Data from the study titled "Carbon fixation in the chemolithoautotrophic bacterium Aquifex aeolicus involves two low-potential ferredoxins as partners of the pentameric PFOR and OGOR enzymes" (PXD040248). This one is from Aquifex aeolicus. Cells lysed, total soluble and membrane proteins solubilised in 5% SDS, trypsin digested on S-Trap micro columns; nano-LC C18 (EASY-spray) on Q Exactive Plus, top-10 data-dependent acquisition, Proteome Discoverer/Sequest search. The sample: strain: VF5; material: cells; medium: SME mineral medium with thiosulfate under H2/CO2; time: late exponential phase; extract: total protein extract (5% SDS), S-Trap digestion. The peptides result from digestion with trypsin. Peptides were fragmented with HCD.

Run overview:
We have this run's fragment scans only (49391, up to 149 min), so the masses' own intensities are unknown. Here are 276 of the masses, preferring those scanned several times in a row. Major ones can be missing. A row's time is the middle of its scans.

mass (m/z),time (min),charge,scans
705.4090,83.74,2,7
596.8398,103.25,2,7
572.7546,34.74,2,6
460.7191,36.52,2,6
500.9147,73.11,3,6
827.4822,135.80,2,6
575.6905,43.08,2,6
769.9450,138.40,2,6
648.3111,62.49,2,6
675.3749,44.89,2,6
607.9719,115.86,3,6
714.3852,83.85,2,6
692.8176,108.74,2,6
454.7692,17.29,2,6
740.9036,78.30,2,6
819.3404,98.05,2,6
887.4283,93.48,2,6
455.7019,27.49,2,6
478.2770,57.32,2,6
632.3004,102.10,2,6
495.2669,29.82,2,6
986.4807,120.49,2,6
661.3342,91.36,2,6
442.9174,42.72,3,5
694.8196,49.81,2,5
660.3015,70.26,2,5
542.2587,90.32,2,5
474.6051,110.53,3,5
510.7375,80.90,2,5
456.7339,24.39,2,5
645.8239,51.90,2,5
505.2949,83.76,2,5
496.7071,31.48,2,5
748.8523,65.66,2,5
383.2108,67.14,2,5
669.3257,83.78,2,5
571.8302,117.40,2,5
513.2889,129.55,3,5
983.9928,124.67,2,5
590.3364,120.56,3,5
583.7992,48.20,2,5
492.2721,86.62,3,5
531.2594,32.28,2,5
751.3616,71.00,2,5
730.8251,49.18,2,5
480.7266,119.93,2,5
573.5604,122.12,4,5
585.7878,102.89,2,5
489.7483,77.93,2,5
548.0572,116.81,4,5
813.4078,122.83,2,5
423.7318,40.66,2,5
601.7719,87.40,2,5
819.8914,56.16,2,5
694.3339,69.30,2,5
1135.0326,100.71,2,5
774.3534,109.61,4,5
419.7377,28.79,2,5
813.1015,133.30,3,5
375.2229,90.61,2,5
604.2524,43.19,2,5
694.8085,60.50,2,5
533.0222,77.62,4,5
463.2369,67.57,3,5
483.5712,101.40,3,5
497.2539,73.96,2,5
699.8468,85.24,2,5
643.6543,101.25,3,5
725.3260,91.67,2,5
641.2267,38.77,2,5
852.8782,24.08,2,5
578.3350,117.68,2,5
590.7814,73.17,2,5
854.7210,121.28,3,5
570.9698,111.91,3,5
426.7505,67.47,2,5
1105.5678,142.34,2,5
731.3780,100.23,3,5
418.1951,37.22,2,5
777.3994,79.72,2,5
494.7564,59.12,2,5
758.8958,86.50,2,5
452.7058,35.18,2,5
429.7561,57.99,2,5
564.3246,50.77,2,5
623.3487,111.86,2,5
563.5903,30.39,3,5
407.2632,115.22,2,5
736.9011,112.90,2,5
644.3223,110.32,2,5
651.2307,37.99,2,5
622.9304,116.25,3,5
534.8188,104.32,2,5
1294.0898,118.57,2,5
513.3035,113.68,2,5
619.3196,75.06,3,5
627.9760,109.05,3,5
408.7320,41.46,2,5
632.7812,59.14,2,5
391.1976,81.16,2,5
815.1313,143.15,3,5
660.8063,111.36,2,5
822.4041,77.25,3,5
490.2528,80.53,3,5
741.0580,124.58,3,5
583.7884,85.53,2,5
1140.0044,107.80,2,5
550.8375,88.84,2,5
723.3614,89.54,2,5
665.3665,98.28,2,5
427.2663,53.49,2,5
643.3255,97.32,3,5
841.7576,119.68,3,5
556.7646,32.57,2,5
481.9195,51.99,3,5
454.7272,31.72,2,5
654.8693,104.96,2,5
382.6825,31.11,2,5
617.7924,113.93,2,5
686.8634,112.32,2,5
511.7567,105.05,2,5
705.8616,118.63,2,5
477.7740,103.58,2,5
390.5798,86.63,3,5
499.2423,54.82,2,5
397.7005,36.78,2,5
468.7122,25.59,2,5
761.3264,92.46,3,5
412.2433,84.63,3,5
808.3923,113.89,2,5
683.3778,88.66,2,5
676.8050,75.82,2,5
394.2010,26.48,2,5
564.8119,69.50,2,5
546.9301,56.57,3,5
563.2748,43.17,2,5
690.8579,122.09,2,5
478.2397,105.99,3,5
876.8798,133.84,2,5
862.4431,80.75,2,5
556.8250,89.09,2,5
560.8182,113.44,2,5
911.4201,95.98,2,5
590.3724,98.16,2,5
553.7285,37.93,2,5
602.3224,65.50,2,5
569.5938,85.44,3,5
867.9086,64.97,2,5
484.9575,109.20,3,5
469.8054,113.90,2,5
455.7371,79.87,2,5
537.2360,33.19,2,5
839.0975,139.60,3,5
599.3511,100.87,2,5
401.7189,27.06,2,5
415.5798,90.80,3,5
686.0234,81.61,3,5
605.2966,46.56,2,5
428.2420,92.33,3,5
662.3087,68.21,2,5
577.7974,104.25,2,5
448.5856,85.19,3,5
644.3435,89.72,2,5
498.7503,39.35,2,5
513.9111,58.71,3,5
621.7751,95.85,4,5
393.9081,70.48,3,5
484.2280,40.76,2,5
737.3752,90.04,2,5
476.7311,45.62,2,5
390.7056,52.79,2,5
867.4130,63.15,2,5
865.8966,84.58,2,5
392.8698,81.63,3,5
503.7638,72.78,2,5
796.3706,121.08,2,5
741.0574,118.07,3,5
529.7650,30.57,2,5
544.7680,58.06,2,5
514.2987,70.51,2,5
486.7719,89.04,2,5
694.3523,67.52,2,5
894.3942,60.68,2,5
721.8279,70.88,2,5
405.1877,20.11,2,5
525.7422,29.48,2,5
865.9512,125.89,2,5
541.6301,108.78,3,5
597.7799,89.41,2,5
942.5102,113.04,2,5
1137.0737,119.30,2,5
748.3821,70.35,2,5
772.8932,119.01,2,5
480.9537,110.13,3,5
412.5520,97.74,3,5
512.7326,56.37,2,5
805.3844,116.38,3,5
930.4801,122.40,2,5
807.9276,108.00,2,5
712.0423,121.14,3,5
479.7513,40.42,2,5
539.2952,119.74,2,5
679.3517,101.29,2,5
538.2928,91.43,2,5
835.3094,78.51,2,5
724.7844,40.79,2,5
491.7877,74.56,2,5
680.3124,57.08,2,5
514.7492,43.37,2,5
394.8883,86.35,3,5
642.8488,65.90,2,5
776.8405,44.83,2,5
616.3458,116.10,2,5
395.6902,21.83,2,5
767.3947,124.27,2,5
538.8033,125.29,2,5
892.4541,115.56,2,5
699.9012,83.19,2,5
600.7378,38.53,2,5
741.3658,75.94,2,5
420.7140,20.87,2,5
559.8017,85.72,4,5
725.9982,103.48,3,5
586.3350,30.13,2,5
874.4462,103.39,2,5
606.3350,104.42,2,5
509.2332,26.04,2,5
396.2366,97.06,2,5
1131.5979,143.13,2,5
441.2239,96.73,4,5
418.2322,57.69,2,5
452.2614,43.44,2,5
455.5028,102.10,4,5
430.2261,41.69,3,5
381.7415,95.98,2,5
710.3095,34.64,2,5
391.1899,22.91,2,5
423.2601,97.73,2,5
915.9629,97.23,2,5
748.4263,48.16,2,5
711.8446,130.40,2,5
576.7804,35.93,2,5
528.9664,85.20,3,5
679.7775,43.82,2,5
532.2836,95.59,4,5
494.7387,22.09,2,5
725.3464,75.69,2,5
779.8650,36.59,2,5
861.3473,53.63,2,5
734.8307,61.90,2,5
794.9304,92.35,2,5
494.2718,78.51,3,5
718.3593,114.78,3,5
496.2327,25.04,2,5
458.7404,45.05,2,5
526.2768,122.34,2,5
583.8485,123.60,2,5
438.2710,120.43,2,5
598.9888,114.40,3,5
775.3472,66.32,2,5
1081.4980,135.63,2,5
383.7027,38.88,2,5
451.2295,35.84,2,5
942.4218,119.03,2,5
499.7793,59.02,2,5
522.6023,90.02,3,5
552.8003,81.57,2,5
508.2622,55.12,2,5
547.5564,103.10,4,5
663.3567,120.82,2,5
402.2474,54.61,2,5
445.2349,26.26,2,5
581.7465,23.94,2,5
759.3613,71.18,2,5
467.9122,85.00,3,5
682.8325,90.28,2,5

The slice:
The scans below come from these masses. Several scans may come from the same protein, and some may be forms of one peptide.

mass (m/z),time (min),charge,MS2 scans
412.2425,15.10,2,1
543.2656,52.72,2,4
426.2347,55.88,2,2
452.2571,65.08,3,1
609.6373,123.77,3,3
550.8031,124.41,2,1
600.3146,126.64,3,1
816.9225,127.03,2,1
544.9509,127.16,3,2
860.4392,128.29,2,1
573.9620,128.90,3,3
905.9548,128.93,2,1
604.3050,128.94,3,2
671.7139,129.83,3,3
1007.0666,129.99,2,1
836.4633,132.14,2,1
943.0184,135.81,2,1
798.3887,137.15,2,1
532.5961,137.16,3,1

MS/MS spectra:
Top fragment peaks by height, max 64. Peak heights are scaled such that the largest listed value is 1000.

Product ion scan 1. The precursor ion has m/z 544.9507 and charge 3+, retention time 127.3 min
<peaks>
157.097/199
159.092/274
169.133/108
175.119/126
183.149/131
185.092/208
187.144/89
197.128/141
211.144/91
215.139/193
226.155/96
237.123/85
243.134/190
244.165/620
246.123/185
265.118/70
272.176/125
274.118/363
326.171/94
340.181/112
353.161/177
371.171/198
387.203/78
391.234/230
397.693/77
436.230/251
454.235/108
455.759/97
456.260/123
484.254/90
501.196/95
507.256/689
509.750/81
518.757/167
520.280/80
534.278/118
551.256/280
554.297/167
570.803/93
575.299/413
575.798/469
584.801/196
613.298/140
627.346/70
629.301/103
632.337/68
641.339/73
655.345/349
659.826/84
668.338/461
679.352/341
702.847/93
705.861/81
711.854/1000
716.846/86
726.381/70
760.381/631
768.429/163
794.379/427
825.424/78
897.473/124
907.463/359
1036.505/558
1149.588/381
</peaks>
Assigned peaks:
mz,ion
175.119,y1
436.230,y3
551.256,y4
679.352,y5
340.181,y5^2
794.379,y6
397.693,y6^2
907.463,y7
454.235,y7^2
1036.505,y8
518.757,y8^2
1149.588,y9
575.299,y9^2
668.338,y10^2
711.854,y11^2
760.381,y12^2
507.256,y12^3
211.144,b2
484.254,b4
726.381,b6
509.750,y8-H2O^2
659.826,y10-NH3^2
702.847,y11-H2O^2
183.149,a2
456.260,a4
157.097,int. PS-CO
185.092,int. PS
215.139,int. LE-CO
243.134,int. LE
246.123,int. SW-CO
274.118,int. SW
353.161,int. PSW-H2O
371.171,int. PSW
387.203,int. SWL
613.298,int. PSWLE
159.092,W immonium
575.798,y9^2+i
Proposed peptide: IPSWLELDKDNFR (near certain)
Source protein: Small ribosomal subunit protein uS4 (rpsD, O66484)

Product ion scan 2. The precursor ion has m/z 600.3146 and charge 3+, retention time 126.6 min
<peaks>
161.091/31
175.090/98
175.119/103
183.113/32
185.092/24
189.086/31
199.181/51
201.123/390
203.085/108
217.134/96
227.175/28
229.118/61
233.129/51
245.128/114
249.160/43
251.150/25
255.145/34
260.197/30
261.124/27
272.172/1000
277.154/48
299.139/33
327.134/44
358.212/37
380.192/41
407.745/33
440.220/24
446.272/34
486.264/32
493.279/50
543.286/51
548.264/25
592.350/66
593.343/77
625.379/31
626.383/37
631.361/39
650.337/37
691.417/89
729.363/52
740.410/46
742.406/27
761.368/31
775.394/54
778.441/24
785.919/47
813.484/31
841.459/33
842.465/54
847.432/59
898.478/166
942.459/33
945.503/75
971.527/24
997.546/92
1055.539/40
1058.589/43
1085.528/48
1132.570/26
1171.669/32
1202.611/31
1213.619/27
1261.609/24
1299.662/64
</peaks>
Assigned peaks:
mz,ion
175.119,y1
272.172,y2
486.264,y4
729.363,y6
1085.528,y9
1213.619,y10
785.919,y13^2
842.465,y14^2
229.118,b2
255.145,y2-NH3
201.123,a2
217.134,int. PF-CO
245.128,int. PF
358.212,int. IPF
Proposed peptide: DIPFIKENLENVDPR (near certain)
Source protein: Small ribosomal subunit protein uS4 (rpsD, O66484)
Likely also present: LEHLVVVSPYEDGLSEYAHIK, 4+, precursor 600.31. Ions: y2 260.197, b3 380.192, b4 493.279, b5 592.350, y5 631.361, b6 691.417, y7 847.432, y10 1132.570, y11 1261.609

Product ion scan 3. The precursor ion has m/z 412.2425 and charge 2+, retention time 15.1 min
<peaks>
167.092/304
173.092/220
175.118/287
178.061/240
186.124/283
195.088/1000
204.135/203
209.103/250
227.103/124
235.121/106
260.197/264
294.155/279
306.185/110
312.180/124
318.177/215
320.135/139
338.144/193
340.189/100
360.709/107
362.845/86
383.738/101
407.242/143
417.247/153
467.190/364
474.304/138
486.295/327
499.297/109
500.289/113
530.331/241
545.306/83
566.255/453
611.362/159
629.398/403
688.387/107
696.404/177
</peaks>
Assigned peaks:
mz,ion
204.135,y2
318.177,y3
417.247,y4
530.331,y5
629.398,y6
195.088,b2
294.155,b3
407.242,b4
186.124,y2-H2O
167.092,a2
Proposed peptide: GHVLVNGK (near certain)
Source protein: Small ribosomal subunit protein uS4 (rpsD, O66484)

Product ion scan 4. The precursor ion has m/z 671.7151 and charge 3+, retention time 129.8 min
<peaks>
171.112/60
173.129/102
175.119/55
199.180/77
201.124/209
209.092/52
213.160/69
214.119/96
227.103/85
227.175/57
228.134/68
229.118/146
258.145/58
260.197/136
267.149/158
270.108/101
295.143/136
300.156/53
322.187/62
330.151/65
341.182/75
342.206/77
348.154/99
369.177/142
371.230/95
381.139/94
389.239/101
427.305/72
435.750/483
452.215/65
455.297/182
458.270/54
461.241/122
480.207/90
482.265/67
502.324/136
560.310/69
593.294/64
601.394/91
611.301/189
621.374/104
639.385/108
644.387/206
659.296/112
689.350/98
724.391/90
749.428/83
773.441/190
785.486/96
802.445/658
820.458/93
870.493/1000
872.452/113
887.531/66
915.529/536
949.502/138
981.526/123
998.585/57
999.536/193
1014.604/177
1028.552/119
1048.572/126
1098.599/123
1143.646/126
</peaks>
Assigned peaks:
mz,ion
260.197,y2
389.239,y3
502.324,y4
601.394,y5
773.441,y7
870.493,y8
435.750,y8^2
999.536,y9
1098.599,y10
455.297,b4
639.385,b6
802.445,b7
915.529,b8
458.270,b8^2
1014.604,b9
1143.646,b10
371.230,y3-H2O
981.526,y9-H2O
621.374,b6-H2O
427.305,a4
887.531,a8
201.124,int. VE-CO
209.092,int. EP-H2O
213.160,int. LV
214.119,int. VN
227.103,int. EP
228.134,int. NI
229.118,int. VE
270.108,int. PGD
348.154,int. PSY
369.177,int. PGDV
461.241,int. IPSY
482.265,int. PGDVI
560.310,int. PSYLV
611.301,int. PGDVIE
689.350,int. PSYLVE
Proposed peptide: KVNIPSYLVEPGDVIEIK (near certain)
Source protein: Small ribosomal subunit protein uS4 (rpsD, O66484)

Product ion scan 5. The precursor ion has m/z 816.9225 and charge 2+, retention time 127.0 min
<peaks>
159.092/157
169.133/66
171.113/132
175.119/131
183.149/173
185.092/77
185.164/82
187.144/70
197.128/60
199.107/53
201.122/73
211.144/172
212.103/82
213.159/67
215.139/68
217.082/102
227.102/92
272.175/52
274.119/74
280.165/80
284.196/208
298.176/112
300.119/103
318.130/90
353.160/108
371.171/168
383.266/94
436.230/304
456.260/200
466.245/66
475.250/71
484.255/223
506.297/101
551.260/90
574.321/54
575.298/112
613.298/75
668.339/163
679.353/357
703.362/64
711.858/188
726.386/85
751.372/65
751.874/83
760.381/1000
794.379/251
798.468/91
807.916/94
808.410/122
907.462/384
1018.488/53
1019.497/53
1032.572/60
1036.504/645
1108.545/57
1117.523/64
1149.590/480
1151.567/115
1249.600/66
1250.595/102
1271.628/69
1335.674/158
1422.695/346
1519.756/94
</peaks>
Same neutral mass as scan 1, in a different charge state and at about the same time. The peaks in common include that scan's y6, y7, y8, y9, y9^2, y10^2, y11^2 and y12^2.
Assigned peaks:
mz,ion
175.119,y1
436.230,y3
551.260,y4
679.353,y5
794.379,y6
907.462,y7
1036.504,y8
1149.590,y9
575.298,y9^2
1335.674,y10
668.339,y10^2
1422.695,y11
711.858,y11^2
1519.756,y12
760.381,y12^2
211.144,b2
298.176,b3
484.255,b4
726.386,b6
1018.488,y8-H2O
751.372,y12-H2O^2
751.874,y12-NH3^2
280.165,b3-H2O
466.245,b4-H2O
183.149,a2
456.260,a4
807.916,precursor-H2O^2
808.410,precursor-NH3^2
185.092,int. PS
274.119,int. SW
353.160,int. PSW-H2O
371.171,int. PSW
613.298,int. PSWLE
159.092,W immonium
1019.497,y8-H2O+i
Proposed peptide: IPSWLELDKDNFR (near certain)
Source protein: Small ribosomal subunit protein uS4 (rpsD, O66484)

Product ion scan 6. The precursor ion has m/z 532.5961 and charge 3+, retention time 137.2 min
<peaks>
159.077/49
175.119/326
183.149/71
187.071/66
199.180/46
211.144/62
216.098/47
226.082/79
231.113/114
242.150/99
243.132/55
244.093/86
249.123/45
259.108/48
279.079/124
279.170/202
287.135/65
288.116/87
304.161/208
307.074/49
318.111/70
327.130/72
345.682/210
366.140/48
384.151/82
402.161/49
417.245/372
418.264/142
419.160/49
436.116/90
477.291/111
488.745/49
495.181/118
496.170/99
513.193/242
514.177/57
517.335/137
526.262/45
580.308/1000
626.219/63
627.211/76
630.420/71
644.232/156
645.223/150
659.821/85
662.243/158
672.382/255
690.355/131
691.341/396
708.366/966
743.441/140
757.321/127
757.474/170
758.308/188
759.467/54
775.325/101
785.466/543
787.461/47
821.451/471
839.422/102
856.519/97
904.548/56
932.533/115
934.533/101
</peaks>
Assigned peaks:
mz,ion
175.119,y1
304.161,y2
417.245,y3
580.308,y4
708.366,y5
821.451,y6
934.533,y7
244.093,b2
402.161,b4
662.243,b6
775.325,b7
287.135,y2-NH3
690.355,y5-H2O
691.341,y5-NH3
345.682,y5-H2O^2
226.082,b2-H2O
327.130,b3-H2O
384.151,b4-H2O
513.193,b5-H2O
514.177,b5-NH3
644.232,b6-H2O
645.223,b6-NH3
757.321,b7-H2O
758.308,b7-NH3
216.098,a2
159.077,int. TG
187.071,int. GE
242.150,int. LQ
243.132,int. LE
288.116,int. TGE
318.111,int. GEM
419.160,int. TGEM
Proposed peptide: ENTGEMLLQYLER (near certain)
Source protein: Small ribosomal subunit protein uS4 (rpsD, O66484)

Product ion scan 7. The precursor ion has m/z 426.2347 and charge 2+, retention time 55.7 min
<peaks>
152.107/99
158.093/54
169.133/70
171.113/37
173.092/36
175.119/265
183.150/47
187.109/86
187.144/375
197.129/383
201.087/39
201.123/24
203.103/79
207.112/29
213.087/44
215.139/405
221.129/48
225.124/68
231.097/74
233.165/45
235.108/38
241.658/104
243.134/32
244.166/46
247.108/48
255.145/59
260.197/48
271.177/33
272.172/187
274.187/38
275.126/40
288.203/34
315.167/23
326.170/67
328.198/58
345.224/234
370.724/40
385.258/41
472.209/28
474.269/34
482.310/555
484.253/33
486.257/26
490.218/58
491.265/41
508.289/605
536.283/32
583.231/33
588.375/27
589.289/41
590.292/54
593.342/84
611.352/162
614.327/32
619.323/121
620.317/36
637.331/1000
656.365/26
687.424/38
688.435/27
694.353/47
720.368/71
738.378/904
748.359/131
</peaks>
Assigned peaks:
mz,ion
175.119,y1
288.203,y2
345.224,y3
508.289,y4
637.331,y5
738.378,y6
215.139,b2
158.093,y1-NH3
271.177,y2-NH3
328.198,y3-NH3
491.265,y4-NH3
619.323,y5-H2O
720.368,y6-H2O
197.129,b2-H2O
326.170,b3-H2O
187.144,a2
171.113,int. GL
203.103,int. TE-CO
213.087,int. TE-H2O
231.097,int. TE
Proposed peptide: LTEYGLR (near certain)
Source protein: Small ribosomal subunit protein uS4 (rpsD, O66484)

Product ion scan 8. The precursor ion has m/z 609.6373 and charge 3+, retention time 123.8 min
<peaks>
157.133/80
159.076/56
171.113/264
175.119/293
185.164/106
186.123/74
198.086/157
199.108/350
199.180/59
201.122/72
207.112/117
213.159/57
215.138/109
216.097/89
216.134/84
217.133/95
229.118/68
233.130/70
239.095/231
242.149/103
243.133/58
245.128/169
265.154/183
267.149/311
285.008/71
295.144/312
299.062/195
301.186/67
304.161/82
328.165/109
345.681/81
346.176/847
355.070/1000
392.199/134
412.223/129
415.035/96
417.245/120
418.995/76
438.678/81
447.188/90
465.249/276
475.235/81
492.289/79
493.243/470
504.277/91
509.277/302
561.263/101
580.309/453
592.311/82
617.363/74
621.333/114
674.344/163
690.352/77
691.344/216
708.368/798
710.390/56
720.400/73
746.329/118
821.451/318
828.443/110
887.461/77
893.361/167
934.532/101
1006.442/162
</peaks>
Relative to scan 6, this peptide measures about 231.12 Da heavier. Shared peaks include that scan's y1, y2, y3, y4, y5, y6 and y7. Moved by the same mass: scan 6's b6 to 893.361 (b8 here), b7 to 1006.442 (b9 here).
Assigned peaks:
mz,ion
175.119,y1
304.161,y2
417.245,y3
580.309,y4
708.368,y5
821.451,y6
934.532,y7
216.134,b2
746.329,b7
893.361,b8
447.188,b8^2
1006.442,b9
690.352,y5-H2O
691.344,y5-NH3
345.681,y5-H2O^2
346.176,y5-NH3^2
199.108,b2-NH3
438.678,b8-NH3^2
Proposed peptide: SKENTGEM[Oxidation]LLQYLER (near certain)
Source protein: Small ribosomal subunit protein uS4 (rpsD, O66484)

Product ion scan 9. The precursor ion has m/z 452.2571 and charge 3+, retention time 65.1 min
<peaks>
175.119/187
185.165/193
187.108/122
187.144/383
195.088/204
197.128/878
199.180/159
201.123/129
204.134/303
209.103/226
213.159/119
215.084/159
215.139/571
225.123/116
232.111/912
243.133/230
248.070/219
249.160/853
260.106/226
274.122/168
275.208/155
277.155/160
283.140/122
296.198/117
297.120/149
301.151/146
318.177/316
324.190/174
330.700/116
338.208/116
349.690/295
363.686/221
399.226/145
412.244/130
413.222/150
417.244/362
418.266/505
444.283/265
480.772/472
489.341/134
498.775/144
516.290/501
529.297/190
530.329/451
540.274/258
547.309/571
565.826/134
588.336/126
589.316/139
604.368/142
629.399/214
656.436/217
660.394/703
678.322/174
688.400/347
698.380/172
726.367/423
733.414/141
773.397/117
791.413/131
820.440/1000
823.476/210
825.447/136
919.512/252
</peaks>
Relative to scan 3, the neutral mass is about 531.28 Da heavier. The peaks in common include scan 3's y2, y3, y4, y5 and y6. Moved by the same mass: that scan's b2 to 726.367 (b7 here).
Assigned peaks:
mz,ion
204.134,y2
318.177,y3
417.244,y4
530.329,y5
629.399,y6
823.476,y8
412.244,y8^2
480.772,y9^2
516.290,y10^2
565.826,y11^2
225.123,b2
324.190,b3
726.367,b7
363.686,b7^2
413.222,b8^2
187.108,y2-NH3
301.151,y3-NH3
197.128,a2
296.198,a3
Proposed peptide: [Gln->pyro-Glu]-QLVAHGHVLVNGK (near certain)
Source protein: Small ribosomal subunit protein uS4 (rpsD, O66484)
Likely also present: YLC[Carbamidomethyl]VSEDTLKK, 3+, precursor 452.57. Ions: y2 275.208, b2 277.155, y4 489.341, y5 604.368, y7 820.440, y8 919.512

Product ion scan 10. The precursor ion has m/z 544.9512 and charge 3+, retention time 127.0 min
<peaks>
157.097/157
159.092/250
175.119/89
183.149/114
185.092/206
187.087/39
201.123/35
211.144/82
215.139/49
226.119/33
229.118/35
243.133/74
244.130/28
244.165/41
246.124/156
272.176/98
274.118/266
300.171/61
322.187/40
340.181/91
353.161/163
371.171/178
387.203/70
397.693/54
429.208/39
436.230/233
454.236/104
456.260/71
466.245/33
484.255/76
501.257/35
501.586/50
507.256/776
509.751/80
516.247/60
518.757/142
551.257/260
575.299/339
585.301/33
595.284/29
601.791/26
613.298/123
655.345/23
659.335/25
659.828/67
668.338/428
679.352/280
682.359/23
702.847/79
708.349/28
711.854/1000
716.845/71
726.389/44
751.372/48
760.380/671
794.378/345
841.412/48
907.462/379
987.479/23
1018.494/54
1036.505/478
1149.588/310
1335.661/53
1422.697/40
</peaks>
The same neutral mass as scan 5, at another charge and at about the same time. Shared peaks include scan 5's y8, y9, y9^2, y10, y10^2, y11, y11^2 and y12^2.
Assigned peaks:
mz,ion
175.119,y1
322.187,y2
436.230,y3
551.257,y4
679.352,y5
340.181,y5^2
794.378,y6
397.693,y6^2
907.462,y7
454.236,y7^2
1036.505,y8
518.757,y8^2
1149.588,y9
575.299,y9^2
1335.661,y10
668.338,y10^2
1422.697,y11
711.854,y11^2
760.380,y12^2
507.256,y12^3
211.144,b2
484.255,b4
726.389,b6
1018.494,y8-H2O
509.751,y8-H2O^2
659.335,y10-H2O^2
659.828,y10-NH3^2
702.847,y11-H2O^2
751.372,y12-H2O^2
466.245,b4-H2O
183.149,a2
456.260,a4
157.097,int. PS-CO
185.092,int. PS
201.123,int. LD-CO
215.139,int. LE-CO
229.118,int. LD
243.133,int. LE
244.130,int. DK
246.124,int. SW-CO
272.176,int. WL-CO
274.118,int. SW
300.171,int. WL
353.161,int. PSW-H2O
371.171,int. PSW
387.203,int. SWL
516.247,int. SWLE
613.298,int. PSWLE
159.092,W immonium
Proposed peptide: IPSWLELDKDNFR (near certain)
Source protein: Small ribosomal subunit protein uS4 (rpsD, O66484)

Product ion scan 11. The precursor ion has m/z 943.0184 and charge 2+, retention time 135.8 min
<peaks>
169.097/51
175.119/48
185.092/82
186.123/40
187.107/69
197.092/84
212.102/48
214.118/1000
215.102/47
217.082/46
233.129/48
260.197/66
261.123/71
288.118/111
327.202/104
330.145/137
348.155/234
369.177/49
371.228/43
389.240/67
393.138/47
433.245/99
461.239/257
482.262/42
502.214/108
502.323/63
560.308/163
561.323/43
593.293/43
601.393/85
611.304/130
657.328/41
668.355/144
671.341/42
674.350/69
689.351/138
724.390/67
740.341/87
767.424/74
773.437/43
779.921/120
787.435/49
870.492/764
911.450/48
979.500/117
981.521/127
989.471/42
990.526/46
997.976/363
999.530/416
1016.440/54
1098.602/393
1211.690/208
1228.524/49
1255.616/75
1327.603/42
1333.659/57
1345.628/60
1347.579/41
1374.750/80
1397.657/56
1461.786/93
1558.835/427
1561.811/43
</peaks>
Relative to scan 4, this peptide measures about 128.10 Da lighter. The peaks in common include that scan's y2, y3, y4, y5, y7, y8, y9 and y10. Moved by the same mass: that scan's b4 to 327.202 (b3 here), b7 to 674.350 (b6 here), b8 to 787.435 (b7 here).
Assigned peaks:
mz,ion
260.197,y2
389.240,y3
502.323,y4
601.393,y5
773.437,y7
870.492,y8
999.530,y9
1098.602,y10
1211.690,y11
1374.750,y12
1461.786,y13
1558.835,y14
779.921,y14^2
214.118,b2
327.202,b3
674.350,b6
787.435,b7
371.228,y3-H2O
981.521,y9-H2O
197.092,b2-NH3
657.328,b6-NH3
186.123,a2
185.092,int. PS
330.145,int. PSY-H2O
348.155,int. PSY
369.177,int. PGDV
461.239,int. IPSY
482.262,int. PGDVI
560.308,int. PSYLV
611.304,int. PGDVIE
689.351,int. PSYLVE
Proposed peptide: VNIPSYLVEPGDVIEIK (near certain)
Source protein: Small ribosomal subunit protein uS4 (rpsD, O66484)
Likely also present: DVSEAIFAPPNC[Carbamidomethyl]TAVFEPDVPHMGVK, 3+, precursor 943.12. Ions: b2 215.102, b5 502.214, y6 668.355, y7 767.424, y9 979.500, y11 1255.616

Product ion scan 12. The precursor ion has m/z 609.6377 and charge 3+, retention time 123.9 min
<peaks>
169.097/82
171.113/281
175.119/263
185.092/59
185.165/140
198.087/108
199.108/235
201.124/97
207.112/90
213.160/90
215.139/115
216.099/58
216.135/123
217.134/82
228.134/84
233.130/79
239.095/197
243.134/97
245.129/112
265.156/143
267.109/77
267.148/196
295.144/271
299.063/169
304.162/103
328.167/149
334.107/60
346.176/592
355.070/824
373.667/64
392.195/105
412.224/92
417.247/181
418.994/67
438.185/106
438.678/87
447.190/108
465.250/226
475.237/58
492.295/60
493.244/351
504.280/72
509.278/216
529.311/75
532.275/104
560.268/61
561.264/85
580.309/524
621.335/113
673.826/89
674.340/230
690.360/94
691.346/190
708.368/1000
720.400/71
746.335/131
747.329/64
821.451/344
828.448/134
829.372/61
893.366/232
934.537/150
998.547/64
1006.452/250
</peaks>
Same precursor as scan 8 and at about the same time. Shared peaks include scan 8's b9, y1, y2, y3, y4, y5, y6 and y7.
Assigned peaks:
mz,ion
175.119,y1
304.162,y2
417.247,y3
580.309,y4
708.368,y5
821.451,y6
934.537,y7
216.135,b2
560.268,b5
746.335,b7
373.667,b7^2
893.366,b8
447.190,b8^2
1006.452,b9
690.360,y5-H2O
691.346,y5-NH3
346.176,y5-NH3^2
199.108,b2-NH3
829.372,b8-CH4SO
438.185,b8-H2O^2
438.678,b8-NH3^2
532.275,a5
198.087,int. NT-H2O
215.139,int. LE-CO
216.099,int. NT
243.134,int. LE
334.107,int. GEM[Oxidation]
Proposed peptide: SKENTGEM[Oxidation]LLQYLER (near certain)
Source protein: Small ribosomal subunit protein uS4 (rpsD, O66484)

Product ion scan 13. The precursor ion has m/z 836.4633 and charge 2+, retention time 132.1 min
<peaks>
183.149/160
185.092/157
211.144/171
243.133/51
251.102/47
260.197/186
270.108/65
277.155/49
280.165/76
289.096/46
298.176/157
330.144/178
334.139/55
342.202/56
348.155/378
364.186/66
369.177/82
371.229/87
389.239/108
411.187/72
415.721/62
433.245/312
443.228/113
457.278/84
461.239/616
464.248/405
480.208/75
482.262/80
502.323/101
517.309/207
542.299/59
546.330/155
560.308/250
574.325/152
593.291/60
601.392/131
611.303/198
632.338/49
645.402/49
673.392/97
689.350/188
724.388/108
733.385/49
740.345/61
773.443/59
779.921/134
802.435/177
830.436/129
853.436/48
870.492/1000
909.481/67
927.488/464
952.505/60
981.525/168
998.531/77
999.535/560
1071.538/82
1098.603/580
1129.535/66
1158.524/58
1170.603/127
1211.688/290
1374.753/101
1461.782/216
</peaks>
Compared with scan 11, the neutral mass is about 213.11 Da lighter. Recurring here: that scan's y7, y8, y9, y10, y11, y12, y13 and y14^2. Moved by the same mass: scan 11's b6 to 461.239 (b4 here), b7 to 574.325 (b5 here).
Assigned peaks:
mz,ion
260.197,y2
389.239,y3
502.323,y4
601.392,y5
773.443,y7
870.492,y8
999.535,y9
1098.603,y10
1211.688,y11
1374.753,y12
1461.782,y13
779.921,y14^2
211.144,b2
298.176,b3
461.239,b4
574.325,b5
673.392,b6
802.435,b7
1071.538,b10
1170.603,b11
371.229,y3-H2O
981.525,y9-H2O
280.165,b3-H2O
443.228,b4-H2O
183.149,a2
433.245,a4
546.330,a5
185.092,int. PS
243.133,int. IE
251.102,int. SY
270.108,int. PGD
277.155,int. YL
330.144,int. PSY-H2O
342.202,int. LVE
348.155,int. PSY
364.186,int. SYL
369.177,int. PGDV
482.262,int. PGDVI
560.308,int. PSYLV
611.303,int. PGDVIE
689.350,int. PSYLVE
Proposed peptide: IPSYLVEPGDVIEIK (near certain)
Source protein: Small ribosomal subunit protein uS4 (rpsD, O66484)

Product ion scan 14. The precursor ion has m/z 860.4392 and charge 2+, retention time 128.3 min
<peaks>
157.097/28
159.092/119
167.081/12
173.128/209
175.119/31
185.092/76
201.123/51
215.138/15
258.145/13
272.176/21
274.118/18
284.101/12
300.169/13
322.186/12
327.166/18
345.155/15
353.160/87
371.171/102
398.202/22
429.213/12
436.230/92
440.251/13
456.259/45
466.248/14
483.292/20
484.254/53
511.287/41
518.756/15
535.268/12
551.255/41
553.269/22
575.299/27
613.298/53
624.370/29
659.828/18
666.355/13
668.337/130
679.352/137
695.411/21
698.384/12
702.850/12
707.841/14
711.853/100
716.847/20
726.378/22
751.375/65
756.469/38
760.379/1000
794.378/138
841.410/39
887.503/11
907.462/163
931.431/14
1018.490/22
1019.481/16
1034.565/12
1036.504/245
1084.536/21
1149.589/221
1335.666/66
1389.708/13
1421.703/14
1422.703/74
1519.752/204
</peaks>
Relative to scan 10, the neutral mass is about 87.03 Da heavier. Recurring here: that scan's y8^2, y9, y9^2, y10, y10^2, y11, y11^2 and y12^2.
Assigned peaks:
mz,ion
175.119,y1
322.186,y2
436.230,y3
551.255,y4
679.352,y5
794.378,y6
907.462,y7
1036.504,y8
518.756,y8^2
1149.589,y9
575.299,y9^2
1335.666,y10
668.337,y10^2
1422.703,y11
711.853,y11^2
1519.752,y12
760.379,y12^2
201.123,b2
1018.490,y8-H2O
1019.481,y8-NH3
659.828,y10-NH3^2
702.850,y11-H2O^2
751.375,y12-H2O^2
666.355,b6-H2O
173.128,a2
157.097,int. PS-CO
167.081,int. PS-H2O
185.092,int. PS
272.176,int. WL-CO
274.118,int. SW
300.169,int. WL
353.160,int. PSW-H2O
371.171,int. PSW
429.213,int. WLE
484.254,int. IPSW
613.298,int. PSWLE
726.378,int. PSWLEL
159.092,W immonium
Proposed peptide: SIPSWLELDKDNFR (near certain)
Source protein: Small ribosomal subunit protein uS4 (rpsD, O66484)

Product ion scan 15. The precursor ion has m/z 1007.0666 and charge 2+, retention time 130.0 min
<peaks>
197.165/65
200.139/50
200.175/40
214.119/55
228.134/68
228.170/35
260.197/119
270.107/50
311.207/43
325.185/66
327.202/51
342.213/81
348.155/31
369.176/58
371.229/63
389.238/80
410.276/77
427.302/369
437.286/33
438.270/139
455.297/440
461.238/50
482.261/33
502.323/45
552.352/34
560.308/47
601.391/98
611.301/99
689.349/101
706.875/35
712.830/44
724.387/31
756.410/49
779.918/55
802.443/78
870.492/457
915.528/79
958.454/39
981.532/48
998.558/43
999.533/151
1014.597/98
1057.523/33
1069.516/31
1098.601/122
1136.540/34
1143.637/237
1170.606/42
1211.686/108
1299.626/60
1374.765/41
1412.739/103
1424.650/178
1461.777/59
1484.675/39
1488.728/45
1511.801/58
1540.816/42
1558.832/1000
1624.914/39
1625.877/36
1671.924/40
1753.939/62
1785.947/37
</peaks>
Same neutral mass as scan 4, in a different charge state and at about the same time. The peaks in common include that scan's b10, y2, y3, y4, y5, y8, y9 and y10.
Assigned peaks:
mz,ion
260.197,y2
389.238,y3
502.323,y4
601.391,y5
870.492,y8
999.533,y9
1098.601,y10
1211.686,y11
1461.777,y13
1558.832,y14
779.918,y14^2
1671.924,y15
1785.947,y16
228.170,b2
342.213,b3
455.297,b4
552.352,b5
802.443,b7
915.528,b8
1014.597,b9
1143.637,b10
1412.739,b13
706.875,b13^2
1511.801,b14
756.410,b14^2
1753.939,b16
371.229,y3-H2O
981.532,y9-H2O
1540.816,y14-H2O
325.185,b3-NH3
437.286,b4-H2O
438.270,b4-NH3
200.175,a2
427.302,a4
998.558,precursor-NH3^2
200.139,int. NI-CO
214.119,int. VN
228.134,int. NI
270.107,int. PGD
327.202,int. VNI
348.155,int. PSY
369.176,int. PGDV
461.238,int. IPSY
482.261,int. PGDVI
560.308,int. PSYLV
611.301,int. PGDVIE
689.349,int. PSYLVE
Proposed peptide: KVNIPSYLVEPGDVIEIK (near certain)
Source protein: Small ribosomal subunit protein uS4 (rpsD, O66484)
Likely also present: DFVTPHPSSPAYGQLPEETSDETTIFR, 3+, precursor 1007.81. Ions: y9 1069.516, b11 1136.540, y12 1424.650, b14 1484.675

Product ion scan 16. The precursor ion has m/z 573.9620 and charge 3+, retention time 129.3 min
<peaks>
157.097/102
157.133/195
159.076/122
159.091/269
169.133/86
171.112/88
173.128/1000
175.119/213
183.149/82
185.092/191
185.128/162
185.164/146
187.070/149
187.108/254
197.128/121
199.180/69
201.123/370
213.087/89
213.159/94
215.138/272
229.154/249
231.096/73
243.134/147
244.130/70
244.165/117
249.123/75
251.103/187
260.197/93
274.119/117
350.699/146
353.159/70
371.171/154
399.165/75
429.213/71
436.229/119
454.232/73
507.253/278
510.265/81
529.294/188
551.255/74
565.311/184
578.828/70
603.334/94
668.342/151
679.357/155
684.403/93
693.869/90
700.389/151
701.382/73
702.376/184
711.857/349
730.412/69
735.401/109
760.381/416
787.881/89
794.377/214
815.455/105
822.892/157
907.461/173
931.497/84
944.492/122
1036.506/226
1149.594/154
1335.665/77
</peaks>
The same neutral mass as scan 14, at another charge. Shared peaks include that scan's y6, y7, y8, y9, y10, y10^2, y11^2 and y12^2.
Assigned peaks:
mz,ion
175.119,y1
436.229,y3
551.255,y4
679.357,y5
794.377,y6
907.461,y7
454.232,y7^2
1036.506,y8
1149.594,y9
1335.665,y10
668.342,y10^2
711.857,y11^2
760.381,y12^2
507.253,y12^3
201.123,b2
173.128,a2
353.159,int. PSW-H2O
371.171,int. PSW
429.213,int. WLE
159.091,W immonium
Proposed peptide: SIPSWLELDKDNFR (near certain)
Source protein: Small ribosomal subunit protein uS4 (rpsD, O66484)

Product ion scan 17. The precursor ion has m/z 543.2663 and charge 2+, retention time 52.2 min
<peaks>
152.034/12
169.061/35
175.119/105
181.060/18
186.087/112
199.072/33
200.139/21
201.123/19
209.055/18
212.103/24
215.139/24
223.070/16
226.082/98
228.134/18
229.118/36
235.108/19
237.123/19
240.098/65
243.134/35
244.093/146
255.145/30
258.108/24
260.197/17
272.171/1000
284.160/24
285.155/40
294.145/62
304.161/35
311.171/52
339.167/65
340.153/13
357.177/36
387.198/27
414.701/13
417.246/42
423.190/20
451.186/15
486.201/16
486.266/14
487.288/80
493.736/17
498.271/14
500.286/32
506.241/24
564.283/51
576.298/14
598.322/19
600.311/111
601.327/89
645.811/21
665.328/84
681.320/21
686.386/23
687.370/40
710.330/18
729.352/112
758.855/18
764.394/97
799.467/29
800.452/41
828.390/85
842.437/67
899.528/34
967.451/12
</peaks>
Against scan 2, this peptide measures about 713.40 Da lighter. The peaks in common include scan 2's y1, y2, y4 and y6.
Assigned peaks:
mz,ion
175.119,y1
272.171,y2
387.198,y3
486.266,y4
600.311,y5
729.352,y6
842.437,y7
244.093,b2
357.177,b3
255.145,y2-NH3
226.082,b2-H2O
339.167,b3-H2O
340.153,b3-NH3
681.320,b6-H2O
200.139,int. NL-CO
215.139,int. LE-CO
228.134,int. NL
243.134,int. LE
Proposed peptide: ENLENVDPR (near certain)
Source protein: Small ribosomal subunit protein uS4 (rpsD, O66484)

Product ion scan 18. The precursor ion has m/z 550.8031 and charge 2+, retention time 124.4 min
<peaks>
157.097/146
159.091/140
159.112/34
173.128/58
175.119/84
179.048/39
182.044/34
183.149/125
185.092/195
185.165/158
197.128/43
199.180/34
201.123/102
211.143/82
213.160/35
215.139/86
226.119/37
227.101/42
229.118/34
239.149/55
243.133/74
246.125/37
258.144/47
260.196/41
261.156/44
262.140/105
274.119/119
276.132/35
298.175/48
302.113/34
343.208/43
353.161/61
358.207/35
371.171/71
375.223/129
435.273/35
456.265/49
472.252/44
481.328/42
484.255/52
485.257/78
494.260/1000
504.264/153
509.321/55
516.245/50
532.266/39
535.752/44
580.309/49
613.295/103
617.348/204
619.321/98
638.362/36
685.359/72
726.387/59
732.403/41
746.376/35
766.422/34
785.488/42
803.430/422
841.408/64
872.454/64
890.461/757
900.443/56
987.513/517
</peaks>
Against scan 1, the neutral mass is about 532.24 Da lighter. Recurring here: scan 1's b2, b4 and b6. Shifted by that mass, divided by the ion's charge: that scan's y6 to 262.140 (y2 here), y7 to 375.223 (y3 here), y8 to 504.264 (y4 here), y9 to 617.348 (y5 here), y12^2 to 494.260 (y8^2 here).
Assigned peaks:
mz,ion
262.140,y2
375.223,y3
504.264,y4
617.348,y5
803.430,y6
890.461,y7
987.513,y8
494.260,y8^2
211.143,b2
298.175,b3
484.255,b4
726.387,b6
872.454,y7-H2O
485.257,y8-H2O^2
183.149,a2
157.097,int. PS-CO
185.092,int. PS
201.123,int. LD-CO
215.139,int. LE-CO
229.118,int. LD
243.133,int. LE
246.125,int. SW-CO
274.119,int. SW
353.161,int. PSW-H2O
371.171,int. PSW
516.245,int. SWLE
613.295,int. PSWLE
159.091,W immonium
Proposed peptide: IPSWLELDK (near certain)
Source protein: Small ribosomal subunit protein uS4 (rpsD, O66484)

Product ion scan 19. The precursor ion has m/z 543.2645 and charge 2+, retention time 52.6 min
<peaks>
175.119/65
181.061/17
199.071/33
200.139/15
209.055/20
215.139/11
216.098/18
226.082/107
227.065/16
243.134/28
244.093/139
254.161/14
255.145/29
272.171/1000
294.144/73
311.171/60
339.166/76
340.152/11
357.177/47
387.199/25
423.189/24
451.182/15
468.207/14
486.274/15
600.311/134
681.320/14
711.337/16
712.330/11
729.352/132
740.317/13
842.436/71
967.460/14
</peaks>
The same precursor as scan 17 and at about the same time. Shared peaks include that scan's b2, b3, y1, y2, y3, y5, y6 and y7.
Assigned peaks:
mz,ion
175.119,y1
272.171,y2
387.199,y3
600.311,y5
729.352,y6
842.436,y7
244.093,b2
357.177,b3
254.161,y2-H2O
255.145,y2-NH3
711.337,y6-H2O
712.330,y6-NH3
226.082,b2-H2O
227.065,b2-NH3
339.166,b3-H2O
340.152,b3-NH3
468.207,b4-H2O
681.320,b6-H2O
216.098,a2
215.139,int. LE-CO
243.134,int. LE
Proposed peptide: ENLENVDPR (near certain)
Source protein: Small ribosomal subunit protein uS4 (rpsD, O66484)

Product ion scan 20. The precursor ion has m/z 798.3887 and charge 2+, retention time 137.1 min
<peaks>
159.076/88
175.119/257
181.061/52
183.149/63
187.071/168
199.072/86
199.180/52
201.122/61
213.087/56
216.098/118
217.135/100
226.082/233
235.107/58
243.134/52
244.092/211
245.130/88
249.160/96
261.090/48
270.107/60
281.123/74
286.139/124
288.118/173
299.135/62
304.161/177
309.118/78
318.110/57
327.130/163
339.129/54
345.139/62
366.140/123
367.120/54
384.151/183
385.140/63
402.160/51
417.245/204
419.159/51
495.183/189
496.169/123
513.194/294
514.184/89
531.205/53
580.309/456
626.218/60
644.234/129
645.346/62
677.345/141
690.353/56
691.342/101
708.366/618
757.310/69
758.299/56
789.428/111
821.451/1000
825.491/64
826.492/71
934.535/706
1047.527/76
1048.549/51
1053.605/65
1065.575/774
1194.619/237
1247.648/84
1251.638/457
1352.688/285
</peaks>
The same neutral mass as scan 6, in a different charge state and at about the same time. Recurring here: that scan's b4, y1, y2, y3, y4, y5, y6 and y7.
Assigned peaks:
mz,ion
175.119,y1
304.161,y2
417.245,y3
580.309,y4
708.366,y5
821.451,y6
934.535,y7
1065.575,y8
1194.619,y9
1251.638,y10
1352.688,y11
244.092,b2
345.139,b3
402.160,b4
531.205,b5
690.353,y5-H2O
691.342,y5-NH3
1048.549,y8-NH3
226.082,b2-H2O
327.130,b3-H2O
384.151,b4-H2O
513.194,b5-H2O
644.234,b6-H2O
757.310,b7-H2O
758.299,b7-NH3
216.098,a2
159.076,int. TG
187.071,int. GE
217.135,int. ML-CO
243.134,int. LE
245.130,int. ML
261.090,int. EM
270.107,int. TGE-H2O
288.118,int. TGE
318.110,int. GEM
419.159,int. TGEM
Proposed peptide: ENTGEMLLQYLER (near certain)
Source protein: Small ribosomal subunit protein uS4 (rpsD, O66484)

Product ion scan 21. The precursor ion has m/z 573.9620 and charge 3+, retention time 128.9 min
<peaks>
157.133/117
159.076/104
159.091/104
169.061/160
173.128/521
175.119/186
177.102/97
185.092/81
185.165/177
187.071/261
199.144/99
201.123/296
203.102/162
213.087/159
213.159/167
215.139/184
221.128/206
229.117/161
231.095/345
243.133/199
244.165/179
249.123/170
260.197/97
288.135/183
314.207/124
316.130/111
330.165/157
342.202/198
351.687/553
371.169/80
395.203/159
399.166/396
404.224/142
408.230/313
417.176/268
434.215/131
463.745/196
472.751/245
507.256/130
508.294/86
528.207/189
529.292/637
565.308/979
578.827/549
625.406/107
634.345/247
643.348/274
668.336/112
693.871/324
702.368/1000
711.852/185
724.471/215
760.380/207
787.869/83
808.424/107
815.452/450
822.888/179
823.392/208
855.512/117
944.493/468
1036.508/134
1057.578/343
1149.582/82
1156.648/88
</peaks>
Same precursor as scan 16 and at about the same time. The peaks in common include scan 16's b2, y1, y8, y9, y10^2, y11^2, y12^2 and y12^3.
Assigned peaks:
mz,ion
175.119,y1
1036.508,y8
1149.582,y9
668.336,y10^2
711.852,y11^2
760.380,y12^2
507.256,y12^3
201.123,b2
173.128,a2
159.091,W immonium
Proposed peptide: SIPSWLELDKDNFR (very likely)
Source protein: Small ribosomal subunit protein uS4 (rpsD, O66484)

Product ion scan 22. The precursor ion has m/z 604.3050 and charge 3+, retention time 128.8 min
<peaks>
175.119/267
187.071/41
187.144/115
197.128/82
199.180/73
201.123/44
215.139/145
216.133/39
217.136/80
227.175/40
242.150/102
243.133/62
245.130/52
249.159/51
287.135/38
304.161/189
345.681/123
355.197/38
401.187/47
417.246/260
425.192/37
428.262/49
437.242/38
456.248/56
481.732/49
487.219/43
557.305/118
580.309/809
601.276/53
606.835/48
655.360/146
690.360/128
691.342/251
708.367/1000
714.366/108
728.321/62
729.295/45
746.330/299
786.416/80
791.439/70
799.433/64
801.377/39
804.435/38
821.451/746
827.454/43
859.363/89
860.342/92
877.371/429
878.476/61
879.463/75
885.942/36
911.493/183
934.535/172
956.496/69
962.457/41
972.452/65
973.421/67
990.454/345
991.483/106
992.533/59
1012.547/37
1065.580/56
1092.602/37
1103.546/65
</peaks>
Relative to scan 8, this peptide measures about 16.00 Da lighter. Shared peaks include scan 8's b7, y1, y2, y3, y4, y5, y6 and y7. Shifted by that mass: scan 8's b8 to 877.371, b9 to 990.454.
Assigned peaks:
mz,ion
175.119,y1
304.161,y2
417.246,y3
580.309,y4
708.367,y5
821.451,y6
934.535,y7
1065.580,y8
216.133,b2
746.330,b7
877.371,b8
990.454,b9
1103.546,b10
287.135,y2-NH3
690.360,y5-H2O
691.342,y5-NH3
345.681,y5-H2O^2
728.321,b7-H2O
859.363,b8-H2O
860.342,b8-NH3
972.452,b9-H2O
973.421,b9-NH3
487.219,b9-NH3^2
962.457,a9
187.071,int. GE
199.180,int. LL-CO
215.139,int. LE-CO
217.136,int. ML-CO
227.175,int. LL
242.150,int. LQ
243.133,int. LE
245.130,int. ML
Proposed peptide: SKENTGEMLLQYLER (near certain)
Source protein: Small ribosomal subunit protein uS4 (rpsD, O66484)
Likely also present: KEDEVLLEFPSLTPEKPLGDR, 4+, precursor 603.82. Ions: y5 557.305, b6 714.366, b7 827.454, y8 911.493, b8 956.496, y9 1012.547

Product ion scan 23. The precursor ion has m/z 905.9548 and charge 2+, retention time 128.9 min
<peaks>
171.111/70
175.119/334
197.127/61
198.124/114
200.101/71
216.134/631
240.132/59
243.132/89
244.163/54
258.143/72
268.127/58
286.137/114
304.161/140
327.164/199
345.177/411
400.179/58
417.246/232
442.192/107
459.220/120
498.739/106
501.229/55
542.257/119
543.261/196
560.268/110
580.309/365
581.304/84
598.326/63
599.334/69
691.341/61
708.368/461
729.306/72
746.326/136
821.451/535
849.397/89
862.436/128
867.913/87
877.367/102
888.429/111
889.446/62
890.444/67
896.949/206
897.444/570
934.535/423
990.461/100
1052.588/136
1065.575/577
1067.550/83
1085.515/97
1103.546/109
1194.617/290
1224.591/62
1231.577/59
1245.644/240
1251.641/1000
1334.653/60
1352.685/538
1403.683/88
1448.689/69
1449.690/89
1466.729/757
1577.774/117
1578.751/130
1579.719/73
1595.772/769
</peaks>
The same neutral mass as scan 22, at another charge and at about the same time. Shared peaks include that scan's y1, y2, y3, y4, y5, y6, y7 and y8.
Assigned peaks:
mz,ion
175.119,y1
304.161,y2
417.246,y3
580.309,y4
708.368,y5
821.451,y6
934.535,y7
1065.575,y8
1194.617,y9
1251.641,y10
1352.685,y11
1466.729,y12
1595.772,y13
862.436,y14^2
216.134,b2
345.177,b3
459.220,b4
560.268,b5
746.326,b7
877.367,b8
990.461,b9
1103.546,b10
691.341,y5-NH3
1449.690,y12-NH3
1577.774,y13-H2O
1578.751,y13-NH3
198.124,b2-H2O
327.164,b3-H2O
442.192,b4-NH3
542.257,b5-H2O
729.306,b7-NH3
896.949,precursor-H2O^2
897.444,precursor-NH3^2
240.132,int. KE-H2O
243.132,int. LE
258.143,int. KE
Proposed peptide: SKENTGEMLLQYLER (near certain)
Source protein: Small ribosomal subunit protein uS4 (rpsD, O66484)

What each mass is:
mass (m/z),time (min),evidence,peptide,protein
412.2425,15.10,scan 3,GHVLVNGK,rpsD
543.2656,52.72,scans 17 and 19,ENLENVDPR,rpsD
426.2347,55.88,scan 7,LTEYGLR,rpsD
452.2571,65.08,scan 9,[Gln->pyro-Glu]-QLVAHGHVLVNGK,rpsD
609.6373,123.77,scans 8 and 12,SKENTGEM[Oxidation]LLQYLER,rpsD
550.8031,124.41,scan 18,IPSWLELDK,rpsD
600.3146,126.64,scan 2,DIPFIKENLENVDPR,rpsD
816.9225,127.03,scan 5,IPSWLELDKDNFR,rpsD
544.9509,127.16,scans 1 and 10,IPSWLELDKDNFR,rpsD
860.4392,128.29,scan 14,SIPSWLELDKDNFR,rpsD
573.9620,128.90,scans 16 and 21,SIPSWLELDKDNFR,rpsD
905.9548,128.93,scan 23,SKENTGEMLLQYLER,rpsD
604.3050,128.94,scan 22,SKENTGEMLLQYLER,rpsD
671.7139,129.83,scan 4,KVNIPSYLVEPGDVIEIK,rpsD
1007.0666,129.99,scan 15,KVNIPSYLVEPGDVIEIK,rpsD
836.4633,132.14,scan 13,IPSYLVEPGDVIEIK,rpsD
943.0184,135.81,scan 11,VNIPSYLVEPGDVIEIK,rpsD
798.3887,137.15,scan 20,ENTGEMLLQYLER,rpsD
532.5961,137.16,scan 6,ENTGEMLLQYLER,rpsD

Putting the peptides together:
- Scans 1, 2, 3, 4, 5, 6, 7, 8, 9, 10, 11, 12, 13, 14, 15, 16, 17, 18, 19, 20, 21, 22 and 23: 13 peptides of Small ribosomal subunit protein uS4 (rpsD, O66484). These scans cover residues 49-55, 84-98, 118-148 and 153-181 of its 211 residues.